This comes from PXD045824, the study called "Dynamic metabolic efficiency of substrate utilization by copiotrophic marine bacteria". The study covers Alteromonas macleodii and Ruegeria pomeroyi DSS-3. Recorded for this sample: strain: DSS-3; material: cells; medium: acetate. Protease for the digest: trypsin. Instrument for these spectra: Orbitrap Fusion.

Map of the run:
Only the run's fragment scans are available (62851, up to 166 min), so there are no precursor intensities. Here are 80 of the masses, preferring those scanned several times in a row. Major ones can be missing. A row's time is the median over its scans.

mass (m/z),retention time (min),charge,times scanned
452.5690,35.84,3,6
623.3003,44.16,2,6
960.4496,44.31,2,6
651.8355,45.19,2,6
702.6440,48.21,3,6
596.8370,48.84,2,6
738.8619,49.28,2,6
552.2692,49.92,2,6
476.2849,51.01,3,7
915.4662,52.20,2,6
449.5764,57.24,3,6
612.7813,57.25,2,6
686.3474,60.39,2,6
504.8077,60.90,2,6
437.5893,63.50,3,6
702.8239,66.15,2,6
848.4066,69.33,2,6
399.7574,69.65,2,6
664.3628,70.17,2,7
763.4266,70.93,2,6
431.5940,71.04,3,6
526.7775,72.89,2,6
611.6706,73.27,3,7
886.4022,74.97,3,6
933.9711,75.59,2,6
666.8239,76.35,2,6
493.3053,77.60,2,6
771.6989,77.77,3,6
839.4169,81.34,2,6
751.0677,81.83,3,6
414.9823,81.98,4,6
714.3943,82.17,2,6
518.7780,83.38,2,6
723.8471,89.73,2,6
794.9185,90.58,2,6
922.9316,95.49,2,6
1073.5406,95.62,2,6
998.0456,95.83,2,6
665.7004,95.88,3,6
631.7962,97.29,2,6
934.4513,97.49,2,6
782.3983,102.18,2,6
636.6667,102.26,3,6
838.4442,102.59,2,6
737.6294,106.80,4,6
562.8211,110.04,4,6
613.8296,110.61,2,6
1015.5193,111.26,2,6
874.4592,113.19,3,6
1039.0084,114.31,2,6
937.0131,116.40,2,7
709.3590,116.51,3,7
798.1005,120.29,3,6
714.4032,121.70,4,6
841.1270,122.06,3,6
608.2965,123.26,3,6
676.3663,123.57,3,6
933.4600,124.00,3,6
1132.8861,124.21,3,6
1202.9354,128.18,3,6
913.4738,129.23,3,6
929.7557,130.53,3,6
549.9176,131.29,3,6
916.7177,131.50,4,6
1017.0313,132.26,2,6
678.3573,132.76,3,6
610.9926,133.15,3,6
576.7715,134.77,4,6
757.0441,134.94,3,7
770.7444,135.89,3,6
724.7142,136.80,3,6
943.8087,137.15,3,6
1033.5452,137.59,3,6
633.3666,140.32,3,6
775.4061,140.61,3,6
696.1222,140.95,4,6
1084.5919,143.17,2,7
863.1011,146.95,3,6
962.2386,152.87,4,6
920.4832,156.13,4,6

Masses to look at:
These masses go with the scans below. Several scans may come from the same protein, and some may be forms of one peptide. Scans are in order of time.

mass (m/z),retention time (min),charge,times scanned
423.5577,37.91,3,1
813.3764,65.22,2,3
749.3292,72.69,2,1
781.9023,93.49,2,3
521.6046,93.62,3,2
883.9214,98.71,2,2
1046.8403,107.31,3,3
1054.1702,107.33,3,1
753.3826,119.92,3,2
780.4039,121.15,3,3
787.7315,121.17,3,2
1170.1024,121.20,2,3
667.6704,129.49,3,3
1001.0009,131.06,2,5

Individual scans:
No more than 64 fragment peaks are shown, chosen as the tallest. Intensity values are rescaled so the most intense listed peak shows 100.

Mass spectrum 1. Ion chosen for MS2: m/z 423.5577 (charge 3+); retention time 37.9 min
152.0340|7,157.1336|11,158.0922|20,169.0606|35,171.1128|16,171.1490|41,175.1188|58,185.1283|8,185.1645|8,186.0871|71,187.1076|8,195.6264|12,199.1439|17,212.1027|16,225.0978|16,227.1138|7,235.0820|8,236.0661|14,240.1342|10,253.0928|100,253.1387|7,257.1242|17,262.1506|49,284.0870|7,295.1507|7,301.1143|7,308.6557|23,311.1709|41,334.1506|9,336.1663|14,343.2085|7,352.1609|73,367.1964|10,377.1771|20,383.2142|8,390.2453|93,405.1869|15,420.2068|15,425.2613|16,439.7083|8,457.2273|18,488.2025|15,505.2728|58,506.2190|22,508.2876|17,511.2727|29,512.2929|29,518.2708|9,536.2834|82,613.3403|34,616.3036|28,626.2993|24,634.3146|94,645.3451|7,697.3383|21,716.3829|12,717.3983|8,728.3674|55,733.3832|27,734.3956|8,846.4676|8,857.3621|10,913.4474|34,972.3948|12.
Top candidate: DHVALVEDSRK - confident
From: Alanine--tRNA ligase (alaS, Q5LRU1)
Fragment assignments:
152.0340|7 none,157.1336|11 AL-CO internal,158.0922|20 none,169.0606|35 none,171.1128|16 VA internal,171.1490|41 none,175.1188|58 none,185.1283|8 AL internal,185.1645|8 none,186.0871|71 none,187.1076|8 none,195.6264|12 y3++,199.1439|17 none,212.1027|16 b4++,225.0978|16 a2+,227.1138|7 none,235.0820|8 b2-H2O+,236.0661|14 none,240.1342|10 none,253.0928|100 b2+,253.1387|7 y4++,257.1242|17 none,262.1506|49 none,284.0870|7 none,295.1507|7 none,301.1143|7 none,308.6557|23 y5-H2O++,311.1709|41 none,334.1506|9 b3-H2O+,336.1663|14 none,343.2085|7 none,352.1609|73 b3+,367.1964|10 y6++,377.1771|20 none,383.2142|8 none,390.2453|93 y3+,405.1869|15 b4-H2O+,420.2068|15 none,425.2613|16 none,439.7083|8 none,457.2273|18 LVED internal,488.2025|15 none,505.2728|58 y4+,506.2190|22 none,508.2876|17 a5+,511.2727|29 none,512.2929|29 none,518.2708|9 b5-H2O+,536.2834|82 b5+,613.3403|34 none,616.3036|28 y5-H2O+,626.2993|24 none,634.3146|94 y5+,645.3451|7 none,697.3383|21 none,716.3829|12 none,717.3983|8 none,728.3674|55 none,733.3832|27 y6+,734.3956|8 none,846.4676|8 y7+,857.3621|10 none,913.4474|34 none,972.3948|12 none.
Likely co-fragmented peptide: ANAVGQDTSLHR, 3+, precursor 423.55. Ions: y1+ 175.1188, b2+ 186.0871, b3+ 257.1242, y3+ 425.2613, y4+ 512.2929, y5+ 613.3403, y6+ 728.3674, y8+ 913.4474

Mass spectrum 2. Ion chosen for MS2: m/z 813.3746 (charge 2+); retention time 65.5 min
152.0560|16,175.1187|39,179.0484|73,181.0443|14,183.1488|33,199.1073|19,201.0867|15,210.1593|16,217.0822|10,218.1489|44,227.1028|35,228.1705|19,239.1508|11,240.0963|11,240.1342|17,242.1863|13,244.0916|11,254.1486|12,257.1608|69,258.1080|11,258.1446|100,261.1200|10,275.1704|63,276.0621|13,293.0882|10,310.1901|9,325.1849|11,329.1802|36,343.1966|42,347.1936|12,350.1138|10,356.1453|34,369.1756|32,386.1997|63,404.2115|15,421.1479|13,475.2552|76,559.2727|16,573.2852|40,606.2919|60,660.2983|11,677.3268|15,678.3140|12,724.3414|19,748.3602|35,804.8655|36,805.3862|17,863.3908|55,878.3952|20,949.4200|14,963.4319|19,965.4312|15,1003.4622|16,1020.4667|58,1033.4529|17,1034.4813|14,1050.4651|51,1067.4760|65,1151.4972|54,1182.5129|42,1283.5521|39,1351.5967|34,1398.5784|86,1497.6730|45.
Top candidate: KVDTDGFDAAMAEQK - confident
From: Alanine--tRNA ligase (alaS, Q5LRU1)
Fragment assignments:
152.0560|16 none,175.1187|39 none,179.0484|73 none,181.0443|14 none,183.1488|33 none,199.1073|19 none,201.0867|15 AE internal,210.1593|16 b2-H2O+,217.0822|10 DT internal,218.1489|44 none,227.1028|35 none,228.1705|19 b2+,239.1508|11 none,240.0963|11 EQ-H2O internal,240.1342|17 none,242.1863|13 none,244.0916|11 none,254.1486|12 none,257.1608|69 y2-H2O+,258.1080|11 EQ internal,258.1446|100 y2-NH3+,261.1200|10 none,275.1704|63 y2+,276.0621|13 none,293.0882|10 none,310.1901|9 none,325.1849|11 b3-H2O+,329.1802|36 none,343.1966|42 b3+,347.1936|12 none,350.1138|10 none,356.1453|34 none,369.1756|32 none,386.1997|63 y3-H2O+,404.2115|15 y3+,421.1479|13 none,475.2552|76 y4+,559.2727|16 b5+,573.2852|40 none,606.2919|60 y5+,660.2983|11 y6-NH3+,677.3268|15 y6+,678.3140|12 none,724.3414|19 none,748.3602|35 y7+,804.8655|36 precursor-NH3++,805.3862|17 none,863.3908|55 y8+,878.3952|20 b8+,949.4200|14 b9+,963.4319|19 none,965.4312|15 none,1003.4622|16 none,1020.4667|58 b10+,1033.4529|17 none,1034.4813|14 none,1050.4651|51 y10-NH3+,1067.4760|65 y10+,1151.4972|54 b11+,1182.5129|42 y11+,1283.5521|39 y12+,1351.5967|34 b13+,1398.5784|86 y13+,1497.6730|45 y14+.

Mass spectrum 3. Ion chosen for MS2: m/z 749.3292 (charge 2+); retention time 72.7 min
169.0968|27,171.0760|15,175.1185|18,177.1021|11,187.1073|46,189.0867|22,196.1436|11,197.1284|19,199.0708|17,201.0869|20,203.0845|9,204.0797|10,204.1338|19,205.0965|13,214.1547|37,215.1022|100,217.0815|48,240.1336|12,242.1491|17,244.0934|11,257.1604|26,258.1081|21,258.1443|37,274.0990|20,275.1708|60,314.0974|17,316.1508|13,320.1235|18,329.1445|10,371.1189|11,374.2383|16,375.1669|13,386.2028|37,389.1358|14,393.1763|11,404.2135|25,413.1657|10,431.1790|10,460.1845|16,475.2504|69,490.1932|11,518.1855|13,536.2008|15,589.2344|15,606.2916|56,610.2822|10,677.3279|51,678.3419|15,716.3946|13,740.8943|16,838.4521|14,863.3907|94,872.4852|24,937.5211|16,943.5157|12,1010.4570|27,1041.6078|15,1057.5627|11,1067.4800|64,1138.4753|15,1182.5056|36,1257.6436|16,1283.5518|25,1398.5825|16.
Against scan 2, this peptide measures about 128.09 Da lighter. Shared peaks include scan 2's y4+, y5+, y6+, y8+, y10+, y11+, y12+ and y13+. Moved by the same mass: that scan's b3+ to 215.1022 (b2+ here), b5+ to 431.1790 (b4+ here).
Top candidate: VDTDGFDAAMAEQK - confident
From: Alanine--tRNA ligase (alaS, Q5LRU1)
Fragment assignments:
169.0968|27 none,171.0760|15 none,175.1185|18 none,177.1021|11 GF-CO internal,187.1073|46 a2+,189.0867|22 DT-CO internal,196.1436|11 none,197.1284|19 none,199.0708|17 DT-H2O internal,201.0869|20 AE internal,203.0845|9 AM internal,204.0797|10 none,204.1338|19 none,205.0965|13 GF internal,214.1547|37 none,215.1022|100 b2+,217.0815|48 DT internal,240.1336|12 none,242.1491|17 none,244.0934|11 none,257.1604|26 y2-H2O+,258.1081|21 EQ internal,258.1443|37 y2-NH3+,274.0990|20 none,275.1708|60 y2+,314.0974|17 none,316.1508|13 b3+,320.1235|18 DGF internal,329.1445|10 AEQ internal,371.1189|11 none,374.2383|16 none,375.1669|13 none,386.2028|37 y3-H2O+,389.1358|14 none,393.1763|11 none,404.2135|25 y3+,413.1657|10 b4-H2O+,431.1790|10 b4+,460.1845|16 MAEQ internal,475.2504|69 y4+,490.1932|11 none,518.1855|13 none,536.2008|15 none,589.2344|15 none,606.2916|56 y5+,610.2822|10 none,677.3279|51 y6+,678.3419|15 none,716.3946|13 none,740.8943|16 none,838.4521|14 none,863.3907|94 y8+,872.4852|24 none,937.5211|16 none,943.5157|12 none,1010.4570|27 y9+,1041.6078|15 none,1057.5627|11 none,1067.4800|64 y10+,1138.4753|15 none,1182.5056|36 y11+,1257.6436|16 none,1283.5518|25 y12+,1398.5825|16 y13+.
Likely co-fragmented peptide: QIAENAGVDGAVVAGK, 2+, precursor 749.89. Ions: y2+ 204.1338, b2+ 242.1491, y4+ 374.2383, y8+ 716.3946, y10+ 872.4852, y11+ 943.5157, y12+ 1057.5627, y14+ 1257.6436

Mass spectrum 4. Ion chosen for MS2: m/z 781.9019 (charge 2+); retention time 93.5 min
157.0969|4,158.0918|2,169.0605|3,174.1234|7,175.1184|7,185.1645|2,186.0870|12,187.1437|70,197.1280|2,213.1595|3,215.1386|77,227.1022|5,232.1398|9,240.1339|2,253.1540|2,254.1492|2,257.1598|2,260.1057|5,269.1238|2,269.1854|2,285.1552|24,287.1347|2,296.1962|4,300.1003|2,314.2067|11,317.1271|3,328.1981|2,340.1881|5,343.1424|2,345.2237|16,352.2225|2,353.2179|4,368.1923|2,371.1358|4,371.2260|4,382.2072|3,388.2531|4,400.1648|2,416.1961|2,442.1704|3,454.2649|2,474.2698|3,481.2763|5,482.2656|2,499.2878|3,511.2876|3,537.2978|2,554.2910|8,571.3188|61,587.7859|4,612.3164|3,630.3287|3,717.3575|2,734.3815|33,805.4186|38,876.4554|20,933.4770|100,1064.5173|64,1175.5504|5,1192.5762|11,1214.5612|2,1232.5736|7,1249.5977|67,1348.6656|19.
Top candidate: TLVGQMGAAYPELGR - confident
From: Alanine--tRNA ligase (alaS, Q5LRU1)
Fragment assignments:
157.0969|4 VG internal,158.0918|2 y1-NH3+,169.0605|3 none,174.1234|7 none,175.1184|7 y1+,185.1645|2 LV-CO internal,186.0870|12 GQ internal,187.1437|70 a2+,197.1280|2 b2-H2O+,213.1595|3 LV internal,215.1386|77 b2+,227.1022|5 PE internal,232.1398|9 y2+,240.1339|2 none,253.1540|2 none,254.1492|2 none,257.1598|2 none,260.1057|5 QM internal,269.1238|2 none,269.1854|2 none,285.1552|24 VGQ internal,287.1347|2 none,296.1962|4 b3-H2O+,300.1003|2 none,314.2067|11 b3+,317.1271|3 GQM internal,328.1981|2 y3-NH3+,340.1881|5 PEL internal,343.1424|2 none,345.2237|16 y3+,352.2225|2 none,353.2179|4 b4-H2O+,368.1923|2 none,371.1358|4 none,371.2260|4 b4+,382.2072|3 none,388.2531|4 none,400.1648|2 none,416.1961|2 VGQM internal,442.1704|3 none,454.2649|2 none,474.2698|3 y4+,481.2763|5 b5-H2O+,482.2656|2 none,499.2878|3 b5+,511.2876|3 none,537.2978|2 none,554.2910|8 y5-NH3+,571.3188|61 y5+,587.7859|4 y11-H2O++,612.3164|3 b6-H2O+,630.3287|3 b6+,717.3575|2 y6-NH3+,734.3815|33 y6+,805.4186|38 y7+,876.4554|20 y8+,933.4770|100 y9+,1064.5173|64 y10+,1175.5504|5 y11-NH3+,1192.5762|11 y11+,1214.5612|2 none,1232.5736|7 y12-NH3+,1249.5977|67 y12+,1348.6656|19 y13+.

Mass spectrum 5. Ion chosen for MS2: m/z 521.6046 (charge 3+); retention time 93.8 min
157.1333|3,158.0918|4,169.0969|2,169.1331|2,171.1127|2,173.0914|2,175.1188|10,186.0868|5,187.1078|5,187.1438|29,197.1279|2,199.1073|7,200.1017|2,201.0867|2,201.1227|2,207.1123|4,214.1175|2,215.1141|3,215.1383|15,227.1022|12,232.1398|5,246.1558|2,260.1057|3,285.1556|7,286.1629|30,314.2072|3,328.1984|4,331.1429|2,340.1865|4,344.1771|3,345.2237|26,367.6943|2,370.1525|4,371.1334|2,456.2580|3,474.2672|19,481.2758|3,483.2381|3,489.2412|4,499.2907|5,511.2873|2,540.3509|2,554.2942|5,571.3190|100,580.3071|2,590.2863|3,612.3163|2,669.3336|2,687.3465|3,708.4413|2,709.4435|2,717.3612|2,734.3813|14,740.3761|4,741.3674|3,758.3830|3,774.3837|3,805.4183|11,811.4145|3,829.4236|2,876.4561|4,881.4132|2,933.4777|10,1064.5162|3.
The same neutral mass as scan 4, at another charge and at about the same time. The peaks in common include that scan's y3+, y4+, y5+, y6+, y7+, y8+, y9+ and y10+.
Top candidate: TLVGQMGAAYPELGR - confident
From: Alanine--tRNA ligase (alaS, Q5LRU1)
Fragment assignments:
157.1333|3 none,158.0918|4 y1-NH3+,169.0969|2 none,169.1331|2 none,171.1127|2 LG internal,173.0914|2 none,175.1188|10 y1+,186.0868|5 GQ internal,187.1078|5 none,187.1438|29 a2+,197.1279|2 b2-H2O+,199.1073|7 PE-CO internal,200.1017|2 GAA internal,201.0867|2 none,201.1227|2 none,207.1123|4 none,214.1175|2 none,215.1141|3 y2-NH3+,215.1383|15 b2+,227.1022|12 PE internal,232.1398|5 y2+,246.1558|2 none,260.1057|3 QM internal,285.1556|7 VGQ internal,286.1629|30 y5++,314.2072|3 b3+,328.1984|4 y3-NH3+,331.1429|2 MGAA internal,340.1865|4 PEL internal,344.1771|3 none,345.2237|26 y3+,367.6943|2 y6++,370.1525|4 none,371.1334|2 none,456.2580|3 y4-H2O+,474.2672|19 y4+,481.2758|3 b5-H2O+,483.2381|3 none,489.2412|4 none,499.2907|5 b5+,511.2873|2 none,540.3509|2 none,554.2942|5 y5-NH3+,571.3190|100 y5+,580.3071|2 none,590.2863|3 none,612.3163|2 b6-H2O+,669.3336|2 b7-H2O+,687.3465|3 b7+,708.4413|2 none,709.4435|2 none,717.3612|2 y6-NH3+,734.3813|14 y6+,740.3761|4 b8-H2O+,741.3674|3 none,758.3830|3 b8+,774.3837|3 none,805.4183|11 y7+,811.4145|3 b9-H2O+,829.4236|2 b9+,876.4561|4 y8+,881.4132|2 none,933.4777|10 y9+,1064.5162|3 y10+.

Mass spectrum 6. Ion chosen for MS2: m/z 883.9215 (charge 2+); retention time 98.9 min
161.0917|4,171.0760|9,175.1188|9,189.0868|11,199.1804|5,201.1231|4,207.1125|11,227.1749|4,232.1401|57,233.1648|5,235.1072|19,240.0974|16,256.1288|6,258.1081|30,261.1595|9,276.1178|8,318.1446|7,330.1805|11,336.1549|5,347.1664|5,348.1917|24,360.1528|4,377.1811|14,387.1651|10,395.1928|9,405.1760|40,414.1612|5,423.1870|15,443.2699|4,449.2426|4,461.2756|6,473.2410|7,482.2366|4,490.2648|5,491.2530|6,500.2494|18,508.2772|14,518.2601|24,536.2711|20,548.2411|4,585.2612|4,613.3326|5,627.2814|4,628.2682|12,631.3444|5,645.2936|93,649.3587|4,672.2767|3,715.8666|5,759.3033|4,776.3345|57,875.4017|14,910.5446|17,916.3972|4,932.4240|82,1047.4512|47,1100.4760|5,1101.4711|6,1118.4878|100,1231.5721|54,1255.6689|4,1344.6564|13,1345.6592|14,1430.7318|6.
Top candidate: STSFLIADGVMPSNDGR - confident
From: Alanine--tRNA ligase (alaS, Q5LRU1)
Fragment assignments:
161.0917|4 a2+,171.0760|9 b2-H2O+,175.1188|9 y1+,189.0868|11 b2+,199.1804|5 LI-CO internal,201.1231|4 none,207.1125|11 SF-CO internal,227.1749|4 LI internal,232.1401|57 y2+,233.1648|5 FL-CO internal,235.1072|19 SF internal,240.0974|16 none,256.1288|6 none,258.1081|30 b3-H2O+,261.1595|9 FL internal,276.1178|8 b3+,318.1446|7 TSF-H2O internal,330.1805|11 SFL-H2O internal,336.1549|5 TSF internal,347.1664|5 y3+,348.1917|24 SFL internal,360.1528|4 none,377.1811|14 none,387.1651|10 none,395.1928|9 a4+,405.1760|40 b4-H2O+,414.1612|5 PSND internal,423.1870|15 b4+,443.2699|4 none,449.2426|4 none,461.2756|6 SFLI internal,473.2410|7 none,482.2366|4 none,490.2648|5 none,491.2530|6 none,500.2494|18 none,508.2772|14 a5+,518.2601|24 b5-H2O+,536.2711|20 b5+,548.2411|4 y5+,585.2612|4 none,613.3326|5 none,627.2814|4 y6-H2O+,628.2682|12 y6-NH3+,631.3444|5 b6-H2O+,645.2936|93 y6+,649.3587|4 b6+,672.2767|3 none,715.8666|5 none,759.3033|4 y7-NH3+,776.3345|57 y7+,875.4017|14 y8+,910.5446|17 none,916.3972|4 none,932.4240|82 y9+,1047.4512|47 y10+,1100.4760|5 y11-H2O+,1101.4711|6 y11-NH3+,1118.4878|100 y11+,1231.5721|54 y12+,1255.6689|4 none,1344.6564|13 y13+,1345.6592|14 y13+ 13C,1430.7318|6 none.

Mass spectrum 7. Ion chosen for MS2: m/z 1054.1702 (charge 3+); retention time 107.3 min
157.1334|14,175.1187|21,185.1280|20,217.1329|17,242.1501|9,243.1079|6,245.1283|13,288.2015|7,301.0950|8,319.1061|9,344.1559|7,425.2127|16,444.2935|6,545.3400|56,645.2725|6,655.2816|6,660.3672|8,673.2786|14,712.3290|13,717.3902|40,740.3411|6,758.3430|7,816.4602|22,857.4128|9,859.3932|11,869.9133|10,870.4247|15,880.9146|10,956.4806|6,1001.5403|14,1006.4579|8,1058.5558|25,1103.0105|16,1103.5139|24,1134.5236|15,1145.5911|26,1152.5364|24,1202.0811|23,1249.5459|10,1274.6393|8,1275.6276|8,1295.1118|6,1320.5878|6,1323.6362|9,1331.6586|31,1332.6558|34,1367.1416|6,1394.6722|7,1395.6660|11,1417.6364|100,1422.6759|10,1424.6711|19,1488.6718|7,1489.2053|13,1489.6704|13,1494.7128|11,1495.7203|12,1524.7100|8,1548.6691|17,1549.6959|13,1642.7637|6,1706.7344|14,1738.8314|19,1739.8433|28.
Top candidate: unassigned

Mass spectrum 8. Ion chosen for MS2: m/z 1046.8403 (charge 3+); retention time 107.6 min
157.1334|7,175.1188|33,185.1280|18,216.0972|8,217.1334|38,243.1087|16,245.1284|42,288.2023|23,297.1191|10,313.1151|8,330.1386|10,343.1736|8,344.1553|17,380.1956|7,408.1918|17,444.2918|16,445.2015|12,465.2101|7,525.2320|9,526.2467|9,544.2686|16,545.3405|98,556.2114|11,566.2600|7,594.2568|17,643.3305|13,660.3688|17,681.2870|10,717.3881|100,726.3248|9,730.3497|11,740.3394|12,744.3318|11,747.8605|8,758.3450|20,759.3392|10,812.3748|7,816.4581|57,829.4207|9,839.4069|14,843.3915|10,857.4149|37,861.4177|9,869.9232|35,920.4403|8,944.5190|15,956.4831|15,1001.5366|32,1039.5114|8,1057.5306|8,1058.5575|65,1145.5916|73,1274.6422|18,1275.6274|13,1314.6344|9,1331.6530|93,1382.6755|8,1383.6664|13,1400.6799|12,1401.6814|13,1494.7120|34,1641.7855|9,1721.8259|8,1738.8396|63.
Top candidate: IAEGGSGWVVTNQTPFYGESGGQVGDTGVIR - confident
From: Alanine--tRNA ligase (alaS, Q5LRU1)
Fragment assignments:
157.1334|7 a2+,175.1188|33 y1+,185.1280|18 b2+,216.0972|8 TN internal,217.1334|38 PF-CO internal,243.1087|16 NQ internal,245.1284|42 PF internal,288.2023|23 y2+,297.1191|10 none,313.1151|8 none,330.1386|10 SGGQ internal,343.1736|8 GWV internal,344.1553|17 TNQ internal,380.1956|7 none,408.1918|17 PFY internal,444.2918|16 y4+,445.2015|12 TNQT internal,465.2101|7 PFYG internal,525.2320|9 none,526.2467|9 none,544.2686|16 none,545.3405|98 y5+,556.2114|11 none,566.2600|7 none,594.2568|17 PFYGE internal,643.3305|13 none,660.3688|17 y6+,681.2870|10 PFYGES internal,717.3881|100 y7+,726.3248|9 none,730.3497|11 a8+,740.3394|12 b8-H2O+,744.3318|11 none,747.8605|8 y15++,758.3450|20 b8+,759.3392|10 none,812.3748|7 none,816.4581|57 y8+,829.4207|9 a9+,839.4069|14 b9-H2O+,843.3915|10 none,857.4149|37 b9+,861.4177|9 y17-NH3++,869.9232|35 y17++,920.4403|8 y18++,944.5190|15 y9+,956.4831|15 b10+,1001.5366|32 y10+,1039.5114|8 b11-H2O+,1057.5306|8 b11+,1058.5575|65 y11+,1145.5916|73 y12+,1274.6422|18 y13+,1275.6274|13 none,1314.6344|9 y14-NH3+,1331.6530|93 y14+,1382.6755|8 b14-H2O+,1383.6664|13 none,1400.6799|12 b14+,1401.6814|13 b14+ 13C,1494.7120|34 y15+,1641.7855|9 y16+,1721.8259|8 y17-NH3+,1738.8396|63 y17+.

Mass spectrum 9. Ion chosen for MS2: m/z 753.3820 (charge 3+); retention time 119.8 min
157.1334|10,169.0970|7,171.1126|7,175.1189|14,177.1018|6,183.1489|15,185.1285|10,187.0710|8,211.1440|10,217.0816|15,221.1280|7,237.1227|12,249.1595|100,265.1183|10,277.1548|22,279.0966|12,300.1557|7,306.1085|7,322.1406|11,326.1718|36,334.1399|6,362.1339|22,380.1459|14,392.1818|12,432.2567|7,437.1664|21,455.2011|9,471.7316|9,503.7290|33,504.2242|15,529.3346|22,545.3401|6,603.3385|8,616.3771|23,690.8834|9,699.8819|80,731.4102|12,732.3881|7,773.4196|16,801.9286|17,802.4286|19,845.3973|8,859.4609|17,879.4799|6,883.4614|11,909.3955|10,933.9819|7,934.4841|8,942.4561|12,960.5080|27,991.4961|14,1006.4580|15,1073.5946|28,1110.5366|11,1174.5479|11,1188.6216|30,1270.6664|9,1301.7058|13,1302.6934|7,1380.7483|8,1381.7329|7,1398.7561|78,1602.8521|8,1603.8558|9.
Top candidate: LYDTYGFPLDLTQDALREK - confident
From: Alanine--tRNA ligase (alaS, Q5LRU1)
Fragment assignments:
157.1334|10 AL-CO internal,169.0970|7 none,171.1126|7 none,175.1189|14 none,177.1018|6 none,183.1489|15 PL-CO internal,185.1285|10 AL internal,187.0710|8 DA internal,211.1440|10 PL internal,217.0816|15 DT internal,221.1280|7 none,237.1227|12 TY-CO internal,249.1595|100 a2+,265.1183|10 TY internal,277.1548|22 b2+,279.0966|12 YD internal,300.1557|7 DAL internal,306.1085|7 none,322.1406|11 TYG internal,326.1718|36 PLD internal,334.1399|6 none,362.1339|22 YDT-H2O internal,380.1459|14 YDT internal,392.1818|12 b3+,432.2567|7 y3+,437.1664|21 DTYG internal,455.2011|9 none,471.7316|9 none,503.7290|33 none,504.2242|15 none,529.3346|22 none,545.3401|6 y4+,603.3385|8 none,616.3771|23 y5+,690.8834|9 y12-H2O++,699.8819|80 y12++,731.4102|12 y6+,732.3881|7 none,773.4196|16 y13++,801.9286|17 y14++,802.4286|19 y14++ 13C,845.3973|8 none,859.4609|17 y7+,879.4799|6 none,883.4614|11 y15++,909.3955|10 none,933.9819|7 y16++,934.4841|8 y16++ 13C,942.4561|12 none,960.5080|27 y8+,991.4961|14 y17++,1006.4580|15 none,1073.5946|28 y9+,1110.5366|11 none,1174.5479|11 none,1188.6216|30 y10+,1270.6664|9 none,1301.7058|13 y11+,1302.6934|7 none,1380.7483|8 y12-H2O+,1381.7329|7 y12-NH3+,1398.7561|78 y12+,1602.8521|8 y14+,1603.8558|9 y14+ 13C.

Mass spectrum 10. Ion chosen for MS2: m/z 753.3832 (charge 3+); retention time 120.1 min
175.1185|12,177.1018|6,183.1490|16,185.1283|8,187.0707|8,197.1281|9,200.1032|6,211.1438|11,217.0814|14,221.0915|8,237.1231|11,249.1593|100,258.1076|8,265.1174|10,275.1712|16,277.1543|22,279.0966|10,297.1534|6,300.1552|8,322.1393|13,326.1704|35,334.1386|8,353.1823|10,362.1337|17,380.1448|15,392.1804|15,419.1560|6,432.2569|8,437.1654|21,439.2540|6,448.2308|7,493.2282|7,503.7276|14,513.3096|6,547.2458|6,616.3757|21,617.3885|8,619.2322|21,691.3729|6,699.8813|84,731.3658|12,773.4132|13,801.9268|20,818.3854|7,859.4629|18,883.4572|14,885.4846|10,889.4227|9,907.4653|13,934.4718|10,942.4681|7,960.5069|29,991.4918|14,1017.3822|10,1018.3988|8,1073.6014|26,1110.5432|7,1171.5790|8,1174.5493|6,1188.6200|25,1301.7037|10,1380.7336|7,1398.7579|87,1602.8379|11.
The same precursor as scan 9 and at about the same time. Shared peaks include scan 9's y11+, y12+, y12++, y13++, y14+, y14++, y15++ and y17++.
Top candidate: LYDTYGFPLDLTQDALREK - confident
From: Alanine--tRNA ligase (alaS, Q5LRU1)
Fragment assignments:
175.1185|12 none,177.1018|6 none,183.1490|16 PL-CO internal,185.1283|8 AL internal,187.0707|8 DA internal,197.1281|9 none,200.1032|6 none,211.1438|11 PL internal,217.0814|14 DT internal,221.0915|8 YG internal,237.1231|11 TY-CO internal,249.1593|100 a2+,258.1076|8 none,265.1174|10 TY internal,275.1712|16 none,277.1543|22 b2+,279.0966|10 YD internal,297.1534|6 none,300.1552|8 DAL internal,322.1393|13 TYG internal,326.1704|35 PLD internal,334.1386|8 none,353.1823|10 none,362.1337|17 YDT-H2O internal,380.1448|15 YDT internal,392.1804|15 b3+,419.1560|6 none,432.2569|8 y3+,437.1654|21 DTYG internal,439.2540|6 PLDL internal,448.2308|7 none,493.2282|7 b4+,503.7276|14 none,513.3096|6 none,547.2458|6 none,616.3757|21 y5+,617.3885|8 none,619.2322|21 none,691.3729|6 y12-NH3++,699.8813|84 y12++,731.3658|12 none,773.4132|13 y13++,801.9268|20 y14++,818.3854|7 none,859.4629|18 y7+,883.4572|14 y15++,885.4846|10 none,889.4227|9 none,907.4653|13 none,934.4718|10 none,942.4681|7 none,960.5069|29 y8+,991.4918|14 y17++,1017.3822|10 none,1018.3988|8 none,1073.6014|26 y9+,1110.5432|7 none,1171.5790|8 none,1174.5493|6 none,1188.6200|25 y10+,1301.7037|10 y11+,1380.7336|7 y12-H2O+,1398.7579|87 y12+,1602.8379|11 y14+.

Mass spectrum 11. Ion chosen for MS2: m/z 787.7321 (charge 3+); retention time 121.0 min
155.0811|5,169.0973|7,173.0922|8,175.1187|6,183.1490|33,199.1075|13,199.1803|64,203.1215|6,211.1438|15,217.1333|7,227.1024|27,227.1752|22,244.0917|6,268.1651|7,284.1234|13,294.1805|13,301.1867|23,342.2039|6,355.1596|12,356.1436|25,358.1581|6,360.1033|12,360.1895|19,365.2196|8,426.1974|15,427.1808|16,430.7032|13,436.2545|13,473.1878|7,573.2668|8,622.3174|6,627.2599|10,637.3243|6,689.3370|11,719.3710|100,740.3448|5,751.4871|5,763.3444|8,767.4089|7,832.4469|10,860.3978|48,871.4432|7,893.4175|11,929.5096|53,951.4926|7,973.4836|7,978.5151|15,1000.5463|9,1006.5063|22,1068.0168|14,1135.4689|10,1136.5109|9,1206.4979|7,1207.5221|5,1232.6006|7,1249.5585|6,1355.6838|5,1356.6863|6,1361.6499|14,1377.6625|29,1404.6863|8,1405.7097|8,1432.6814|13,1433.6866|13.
Top candidate: LLDDELTALPEEAPLPGEAAFK + a sodium ion in place of a proton (+21.982 Da) (site open) - fairly confident
From: Alanine--tRNA ligase (alaS, Q5LRU1)
Fragment assignments:
155.0811|5 PG internal,169.0973|7 AP internal,173.0922|8 TA internal,175.1187|6 none,183.1490|33 LP-CO internal,199.1075|13 none,199.1803|64 a2+,203.1215|6 none,211.1438|15 LP internal,217.1333|7 none,227.1024|27 none,227.1752|22 b2+,244.0917|6 none,268.1651|7 LPG internal,284.1234|13 PGE internal,294.1805|13 y2+,301.1867|23 none,342.2039|6 b3+,355.1596|12 PGEA internal,356.1436|25 none,358.1581|6 DEL internal,360.1033|12 DDE internal,360.1895|19 y7++,365.2196|8 y3+,426.1974|15 PGEAA internal,427.1808|16 none,430.7032|13 none,436.2545|13 y4+,473.1878|7 LDDE internal,573.2668|8 PGEAAF internal,622.3174|6 y6+,627.2599|10 none,637.3243|6 none,689.3370|11 y13++,719.3710|100 y7+,740.3448|5 none,751.4871|5 none,763.3444|8 none,767.4089|7 none,832.4469|10 y8+,860.3978|48 none,871.4432|7 b8+,893.4175|11 none,929.5096|53 y9+,951.4926|7 none,973.4836|7 none,978.5151|15 none,1000.5463|9 y10+,1006.5063|22 none,1068.0168|14 y20++,1135.4689|10 none,1136.5109|9 none,1206.4979|7 none,1207.5221|5 none,1232.6006|7 b11+,1249.5585|6 none,1355.6838|5 none,1356.6863|6 none,1361.6499|14 b12+,1377.6625|29 y13+,1404.6863|8 a13+,1405.7097|8 none,1432.6814|13 b13+,1433.6866|13 b13+ 13C.

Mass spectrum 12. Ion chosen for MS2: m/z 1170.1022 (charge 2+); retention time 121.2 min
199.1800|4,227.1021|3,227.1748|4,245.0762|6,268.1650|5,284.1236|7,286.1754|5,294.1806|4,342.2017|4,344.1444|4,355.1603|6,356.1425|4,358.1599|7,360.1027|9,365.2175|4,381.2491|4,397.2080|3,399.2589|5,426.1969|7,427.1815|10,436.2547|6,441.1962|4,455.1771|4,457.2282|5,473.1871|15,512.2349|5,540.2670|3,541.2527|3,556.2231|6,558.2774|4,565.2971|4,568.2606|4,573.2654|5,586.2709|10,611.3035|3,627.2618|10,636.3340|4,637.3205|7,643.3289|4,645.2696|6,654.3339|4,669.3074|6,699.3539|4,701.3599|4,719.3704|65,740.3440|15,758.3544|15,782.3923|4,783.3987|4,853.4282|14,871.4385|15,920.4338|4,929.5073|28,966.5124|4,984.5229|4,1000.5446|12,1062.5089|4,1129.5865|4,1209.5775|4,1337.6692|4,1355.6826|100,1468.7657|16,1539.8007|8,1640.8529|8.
Against scan 11, this peptide measures about 21.98 Da lighter. Recurring here: scan 11's b3+, b8+, y2+, y3+, y4+, y7+, y9+ and y10+. Shifted by that mass: scan 11's y13+ to 1355.6826.
Top candidate: LLDDELTALPEEAPLPGEAAFK - confident
From: Alanine--tRNA ligase (alaS, Q5LRU1)
Fragment assignments:
199.1800|4 a2+,227.1021|3 PE internal,227.1748|4 b2+,245.0762|6 DE internal,268.1650|5 LPG internal,284.1236|7 PGE internal,286.1754|5 LTA internal,294.1806|4 y2+,342.2017|4 b3+,344.1444|4 LDD internal,355.1603|6 PGEA internal,356.1425|4 PEE internal,358.1599|7 DEL internal,360.1027|9 DDE internal,365.2175|4 y3+,381.2491|4 none,397.2080|3 LPGE internal,399.2589|5 LTAL internal,426.1969|7 PGEAA internal,427.1815|10 PEEA internal,436.2547|6 y4+,441.1962|4 none,455.1771|4 none,457.2282|5 b4+,473.1871|15 LDDE internal,512.2349|5 none,540.2670|3 none,541.2527|3 none,556.2231|6 none,558.2774|4 a5+,565.2971|4 y5+,568.2606|4 b5-H2O+,573.2654|5 PGEAAF internal,586.2709|10 b5+,611.3035|3 none,627.2618|10 none,636.3340|4 none,637.3205|7 PEEAPL internal,643.3289|4 none,645.2696|6 none,654.3339|4 none,669.3074|6 none,699.3539|4 b6+,701.3599|4 y7-H2O+,719.3704|65 y7+,740.3440|15 none,758.3544|15 none,782.3923|4 b7-H2O+,783.3987|4 none,853.4282|14 b8-H2O+,871.4385|15 b8+,920.4338|4 none,929.5073|28 y9+,966.5124|4 b9-H2O+,984.5229|4 b9+,1000.5446|12 y10+,1062.5089|4 none,1129.5865|4 y11+,1209.5775|4 none,1337.6692|4 y13-H2O+,1355.6826|100 y13+,1468.7657|16 y14+,1539.8007|8 y15+,1640.8529|8 y16+.

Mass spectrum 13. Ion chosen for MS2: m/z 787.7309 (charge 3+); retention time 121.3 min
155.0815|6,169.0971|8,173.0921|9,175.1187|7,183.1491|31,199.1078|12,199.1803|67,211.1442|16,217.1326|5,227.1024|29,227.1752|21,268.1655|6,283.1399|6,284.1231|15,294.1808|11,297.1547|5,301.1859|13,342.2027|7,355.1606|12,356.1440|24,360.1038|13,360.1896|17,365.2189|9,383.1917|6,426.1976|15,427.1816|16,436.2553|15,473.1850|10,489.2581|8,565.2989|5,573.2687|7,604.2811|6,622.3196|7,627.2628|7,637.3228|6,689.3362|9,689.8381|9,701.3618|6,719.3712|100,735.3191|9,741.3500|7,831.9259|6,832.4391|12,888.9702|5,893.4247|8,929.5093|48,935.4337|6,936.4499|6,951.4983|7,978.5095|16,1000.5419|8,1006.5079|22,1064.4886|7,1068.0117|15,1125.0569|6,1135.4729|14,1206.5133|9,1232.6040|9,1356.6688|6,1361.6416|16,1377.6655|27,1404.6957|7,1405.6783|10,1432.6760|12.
The same precursor as scan 11 and at about the same time. The peaks in common include that scan's y6+, y7+, y7++, y9+, y10+, y13+, y13++ and y20++.
Top candidate: LLDDELTALPEEAPLPGEAAFK, carrying a sodium ion in place of a proton (+21.982 Da) at an undetermined site - fairly confident
From: Alanine--tRNA ligase (alaS, Q5LRU1)
Fragment assignments:
155.0815|6 PG internal,169.0971|8 AP internal,173.0921|9 TA internal,175.1187|7 none,183.1491|31 LP-CO internal,199.1078|12 none,199.1803|67 a2+,211.1442|16 LP internal,217.1326|5 none,227.1024|29 none,227.1752|21 b2+,268.1655|6 LPG internal,283.1399|6 none,284.1231|15 PGE internal,294.1808|11 y2+,297.1547|5 none,301.1859|13 none,342.2027|7 b3+,355.1606|12 PGEA internal,356.1440|24 none,360.1038|13 DDE internal,360.1896|17 y7++,365.2189|9 y3+,383.1917|6 none,426.1976|15 PGEAA internal,427.1816|16 none,436.2553|15 y4+,473.1850|10 LDDE internal,489.2581|8 none,565.2989|5 y5+,573.2687|7 PGEAAF internal,604.2811|6 none,622.3196|7 y6+,627.2628|7 none,637.3228|6 none,689.3362|9 y13++,689.8381|9 y13++ 13C,701.3618|6 y7-H2O+,719.3712|100 y7+,735.3191|9 none,741.3500|7 none,831.9259|6 y16++,832.4391|12 none,888.9702|5 none,893.4247|8 none,929.5093|48 y9+,935.4337|6 none,936.4499|6 none,951.4983|7 none,978.5095|16 none,1000.5419|8 y10+,1006.5079|22 none,1064.4886|7 none,1068.0117|15 y20++,1125.0569|6 none,1135.4729|14 none,1206.5133|9 none,1232.6040|9 b11+,1356.6688|6 none,1361.6416|16 b12+,1377.6655|27 y13+,1404.6957|7 a13+,1405.6783|10 none,1432.6760|12 b13+.

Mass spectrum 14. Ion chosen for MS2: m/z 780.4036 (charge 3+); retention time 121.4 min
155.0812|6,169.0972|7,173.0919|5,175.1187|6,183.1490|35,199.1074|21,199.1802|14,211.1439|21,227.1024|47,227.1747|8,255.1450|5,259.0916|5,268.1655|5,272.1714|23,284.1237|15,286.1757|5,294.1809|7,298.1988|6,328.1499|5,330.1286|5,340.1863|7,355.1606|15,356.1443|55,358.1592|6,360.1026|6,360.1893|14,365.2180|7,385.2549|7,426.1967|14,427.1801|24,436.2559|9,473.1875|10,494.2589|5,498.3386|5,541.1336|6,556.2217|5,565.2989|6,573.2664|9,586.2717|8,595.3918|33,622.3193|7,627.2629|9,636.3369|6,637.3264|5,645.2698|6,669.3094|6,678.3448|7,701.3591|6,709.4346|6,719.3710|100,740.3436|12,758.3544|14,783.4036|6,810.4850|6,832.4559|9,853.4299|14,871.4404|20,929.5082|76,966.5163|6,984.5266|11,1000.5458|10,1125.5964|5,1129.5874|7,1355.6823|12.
The same neutral mass as scan 12, at another charge and at about the same time. The peaks in common include scan 12's y3+, y4+, y5+, y7+, y9+, y10+, y11+ and y13+.
Top candidate: LLDDELTALPEEAPLPGEAAFK - confident
From: Alanine--tRNA ligase (alaS, Q5LRU1)
Fragment assignments:
155.0812|6 PG internal,169.0972|7 AP internal,173.0919|5 TA internal,175.1187|6 none,183.1490|35 LP-CO internal,199.1074|21 PE-CO internal,199.1802|14 a2+,211.1439|21 LP internal,227.1024|47 PE internal,227.1747|8 b2+,255.1450|5 none,259.0916|5 EE internal,268.1655|5 LPG internal,272.1714|23 none,284.1237|15 PGE internal,286.1757|5 LTA internal,294.1809|7 y2+,298.1988|6 none,328.1499|5 none,330.1286|5 EEA internal,340.1863|7 LPE internal,355.1606|15 PGEA internal,356.1443|55 PEE internal,358.1592|6 DEL internal,360.1026|6 DDE internal,360.1893|14 y7++,365.2180|7 y3+,385.2549|7 none,426.1967|14 PGEAA internal,427.1801|24 PEEA internal,436.2559|9 y4+,473.1875|10 LDDE internal,494.2589|5 PLPGE internal,498.3386|5 none,541.1336|6 none,556.2217|5 none,565.2989|6 y5+,573.2664|9 PGEAAF internal,586.2717|8 b5+,595.3918|33 none,622.3193|7 y6+,627.2629|9 none,636.3369|6 none,637.3264|5 none,645.2698|6 none,669.3094|6 none,678.3448|7 y13++,701.3591|6 y7-H2O+,709.4346|6 none,719.3710|100 y7+,740.3436|12 none,758.3544|14 none,783.4036|6 none,810.4850|6 none,832.4559|9 y8+,853.4299|14 b8-H2O+,871.4404|20 b8+,929.5082|76 y9+,966.5163|6 b9-H2O+,984.5266|11 b9+,1000.5458|10 y10+,1125.5964|5 none,1129.5874|7 y11+,1355.6823|12 y13+.

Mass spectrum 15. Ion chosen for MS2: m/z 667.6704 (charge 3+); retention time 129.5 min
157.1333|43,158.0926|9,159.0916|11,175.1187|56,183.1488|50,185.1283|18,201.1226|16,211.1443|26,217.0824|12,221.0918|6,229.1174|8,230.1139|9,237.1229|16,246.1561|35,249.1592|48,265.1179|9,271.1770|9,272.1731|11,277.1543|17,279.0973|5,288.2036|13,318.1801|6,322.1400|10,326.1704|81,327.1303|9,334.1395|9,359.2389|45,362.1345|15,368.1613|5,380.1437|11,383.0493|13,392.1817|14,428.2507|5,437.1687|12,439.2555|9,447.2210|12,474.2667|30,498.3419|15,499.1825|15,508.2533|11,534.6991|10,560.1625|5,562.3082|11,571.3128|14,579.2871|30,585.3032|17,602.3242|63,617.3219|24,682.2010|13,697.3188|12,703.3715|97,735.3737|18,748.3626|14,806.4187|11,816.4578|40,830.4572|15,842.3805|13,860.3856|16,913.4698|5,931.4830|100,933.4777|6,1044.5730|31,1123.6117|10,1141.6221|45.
Against scan 9, the neutral mass is about 257.13 Da lighter. Shared peaks include that scan's b2+ and b3+. Moved by the same mass: scan 9's y3+ to 175.1187 (y1+ here), y4+ to 288.2036 (y2+ here), y5+ to 359.2389 (y3+ here), y6+ to 474.2667 (y4+ here), y7+ to 602.3242 (y5+ here).
Top candidate: LYDTYGFPLDLTQDALR - confident
From: Alanine--tRNA ligase (alaS, Q5LRU1)
Fragment assignments:
157.1333|43 AL-CO internal,158.0926|9 y1-NH3+,159.0916|11 none,175.1187|56 y1+,183.1488|50 PL-CO internal,185.1283|18 AL internal,201.1226|16 LD-CO internal,211.1443|26 PL internal,217.0824|12 DT internal,221.0918|6 YG internal,229.1174|8 LD internal,230.1139|9 TQ internal,237.1229|16 TY-CO internal,246.1561|35 none,249.1592|48 a2+,265.1179|9 TY internal,271.1770|9 y2-NH3+,272.1731|11 none,277.1543|17 b2+,279.0973|5 YD internal,288.2036|13 y2+,318.1801|6 none,322.1400|10 TYG internal,326.1704|81 PLD internal,327.1303|9 none,334.1395|9 none,359.2389|45 y3+,362.1345|15 YDT-H2O internal,368.1613|5 YGF internal,380.1437|11 YDT internal,383.0493|13 none,392.1817|14 b3+,428.2507|5 none,437.1687|12 DTYG internal,439.2555|9 PLDL internal,447.2210|12 none,474.2667|30 y4+,498.3419|15 none,499.1825|15 none,508.2533|11 none,534.6991|10 none,560.1625|5 none,562.3082|11 y10-H2O++,571.3128|14 y10++,579.2871|30 none,585.3032|17 y5-NH3+,602.3242|63 y5+,617.3219|24 none,682.2010|13 none,697.3188|12 none,703.3715|97 y6+,735.3737|18 none,748.3626|14 none,806.4187|11 none,816.4578|40 y7+,830.4572|15 none,842.3805|13 none,860.3856|16 b7+,913.4698|5 y8-H2O+,931.4830|100 y8+,933.4777|6 none,1044.5730|31 y9+,1123.6117|10 y10-H2O+,1141.6221|45 y10+.

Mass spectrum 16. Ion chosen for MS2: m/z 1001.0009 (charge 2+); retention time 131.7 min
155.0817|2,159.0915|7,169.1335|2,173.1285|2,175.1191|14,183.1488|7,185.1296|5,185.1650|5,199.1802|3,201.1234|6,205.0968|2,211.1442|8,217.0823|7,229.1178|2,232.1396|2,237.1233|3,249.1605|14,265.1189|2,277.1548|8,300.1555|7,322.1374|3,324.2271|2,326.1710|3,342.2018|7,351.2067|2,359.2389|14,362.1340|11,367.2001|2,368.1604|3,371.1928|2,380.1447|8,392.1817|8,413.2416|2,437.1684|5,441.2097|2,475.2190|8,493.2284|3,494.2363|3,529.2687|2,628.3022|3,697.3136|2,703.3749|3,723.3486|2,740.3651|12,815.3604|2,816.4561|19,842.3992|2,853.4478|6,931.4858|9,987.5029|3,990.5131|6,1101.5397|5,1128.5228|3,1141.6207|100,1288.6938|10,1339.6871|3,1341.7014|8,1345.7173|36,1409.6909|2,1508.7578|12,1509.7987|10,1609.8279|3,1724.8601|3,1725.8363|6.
Same neutral mass as scan 15, at another charge, but 2 min later. The peaks in common include scan 15's b2+, b3+, y1+, y3+, y6+, y7+, y8+ and y10+.
Top candidate: LYDTYGFPLDLTQDALR - confident
From: Alanine--tRNA ligase (alaS, Q5LRU1)
Fragment assignments:
155.0817|2 none,159.0915|7 none,169.1335|2 none,173.1285|2 none,175.1191|14 y1+,183.1488|7 PL-CO internal,185.1296|5 AL internal,185.1650|5 none,199.1802|3 none,201.1234|6 LD-CO internal,205.0968|2 GF internal,211.1442|8 PL internal,217.0823|7 DT internal,229.1178|2 LD internal,232.1396|2 none,237.1233|3 TY-CO internal,249.1605|14 a2+,265.1189|2 TY internal,277.1548|8 b2+,300.1555|7 DAL internal,322.1374|3 TYG internal,324.2271|2 none,326.1710|3 PLD internal,342.2018|7 LDL internal,351.2067|2 none,359.2389|14 y3+,362.1340|11 YDT-H2O internal,367.2001|2 none,368.1604|3 YGF internal,371.1928|2 none,380.1447|8 YDT internal,392.1817|8 b3+,413.2416|2 none,437.1684|5 DTYG internal,441.2097|2 none,475.2190|8 b4-H2O+,493.2284|3 b4+,494.2363|3 none,529.2687|2 none,628.3022|3 none,697.3136|2 none,703.3749|3 y6+,723.3486|2 none,740.3651|12 none,815.3604|2 none,816.4561|19 y7+,842.3992|2 none,853.4478|6 none,931.4858|9 y8+,987.5029|3 none,990.5131|6 none,1101.5397|5 none,1128.5228|3 none,1141.6207|100 y10+,1288.6938|10 y11+,1339.6871|3 none,1341.7014|8 none,1345.7173|36 y12+,1409.6909|2 none,1508.7578|12 y13+,1509.7987|10 none,1609.8279|3 y14+,1724.8601|3 y15+,1725.8363|6 none.

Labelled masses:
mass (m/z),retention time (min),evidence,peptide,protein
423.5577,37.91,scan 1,DHVALVEDSRK,alaS
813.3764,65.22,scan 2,KVDTDGFDAAMAEQK,alaS
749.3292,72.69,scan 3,VDTDGFDAAMAEQK,alaS
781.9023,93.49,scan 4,TLVGQMGAAYPELGR,alaS
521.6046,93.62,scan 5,TLVGQMGAAYPELGR,alaS
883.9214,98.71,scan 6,STSFLIADGVMPSNDGR,alaS
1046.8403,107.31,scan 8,IAEGGSGWVVTNQTPFYGESGGQVGDTGVIR,alaS
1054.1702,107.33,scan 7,unknown,-
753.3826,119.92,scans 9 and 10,LYDTYGFPLDLTQDALREK,alaS
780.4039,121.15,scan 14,LLDDELTALPEEAPLPGEAAFK,alaS
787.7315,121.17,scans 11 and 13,"LLDDELTALPEEAPLPGEAAFK, carrying a sodium ion in place of a proton (+21.982 Da) at an undetermined site",alaS
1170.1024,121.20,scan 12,LLDDELTALPEEAPLPGEAAFK,alaS
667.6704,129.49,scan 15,LYDTYGFPLDLTQDALR,alaS
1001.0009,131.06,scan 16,LYDTYGFPLDLTQDALR,alaS

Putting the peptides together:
- Scans 1, 2, 3, 4, 5, 6, 8, 9, 10, 11, 12, 13, 14, 15 and 16: 9 peptides of Alanine--tRNA ligase (alaS, Q5LRU1). These scans cover residues 281-297, 328-342, 368-408, 411-425, 481-511 and 517-527 of its 890 residues.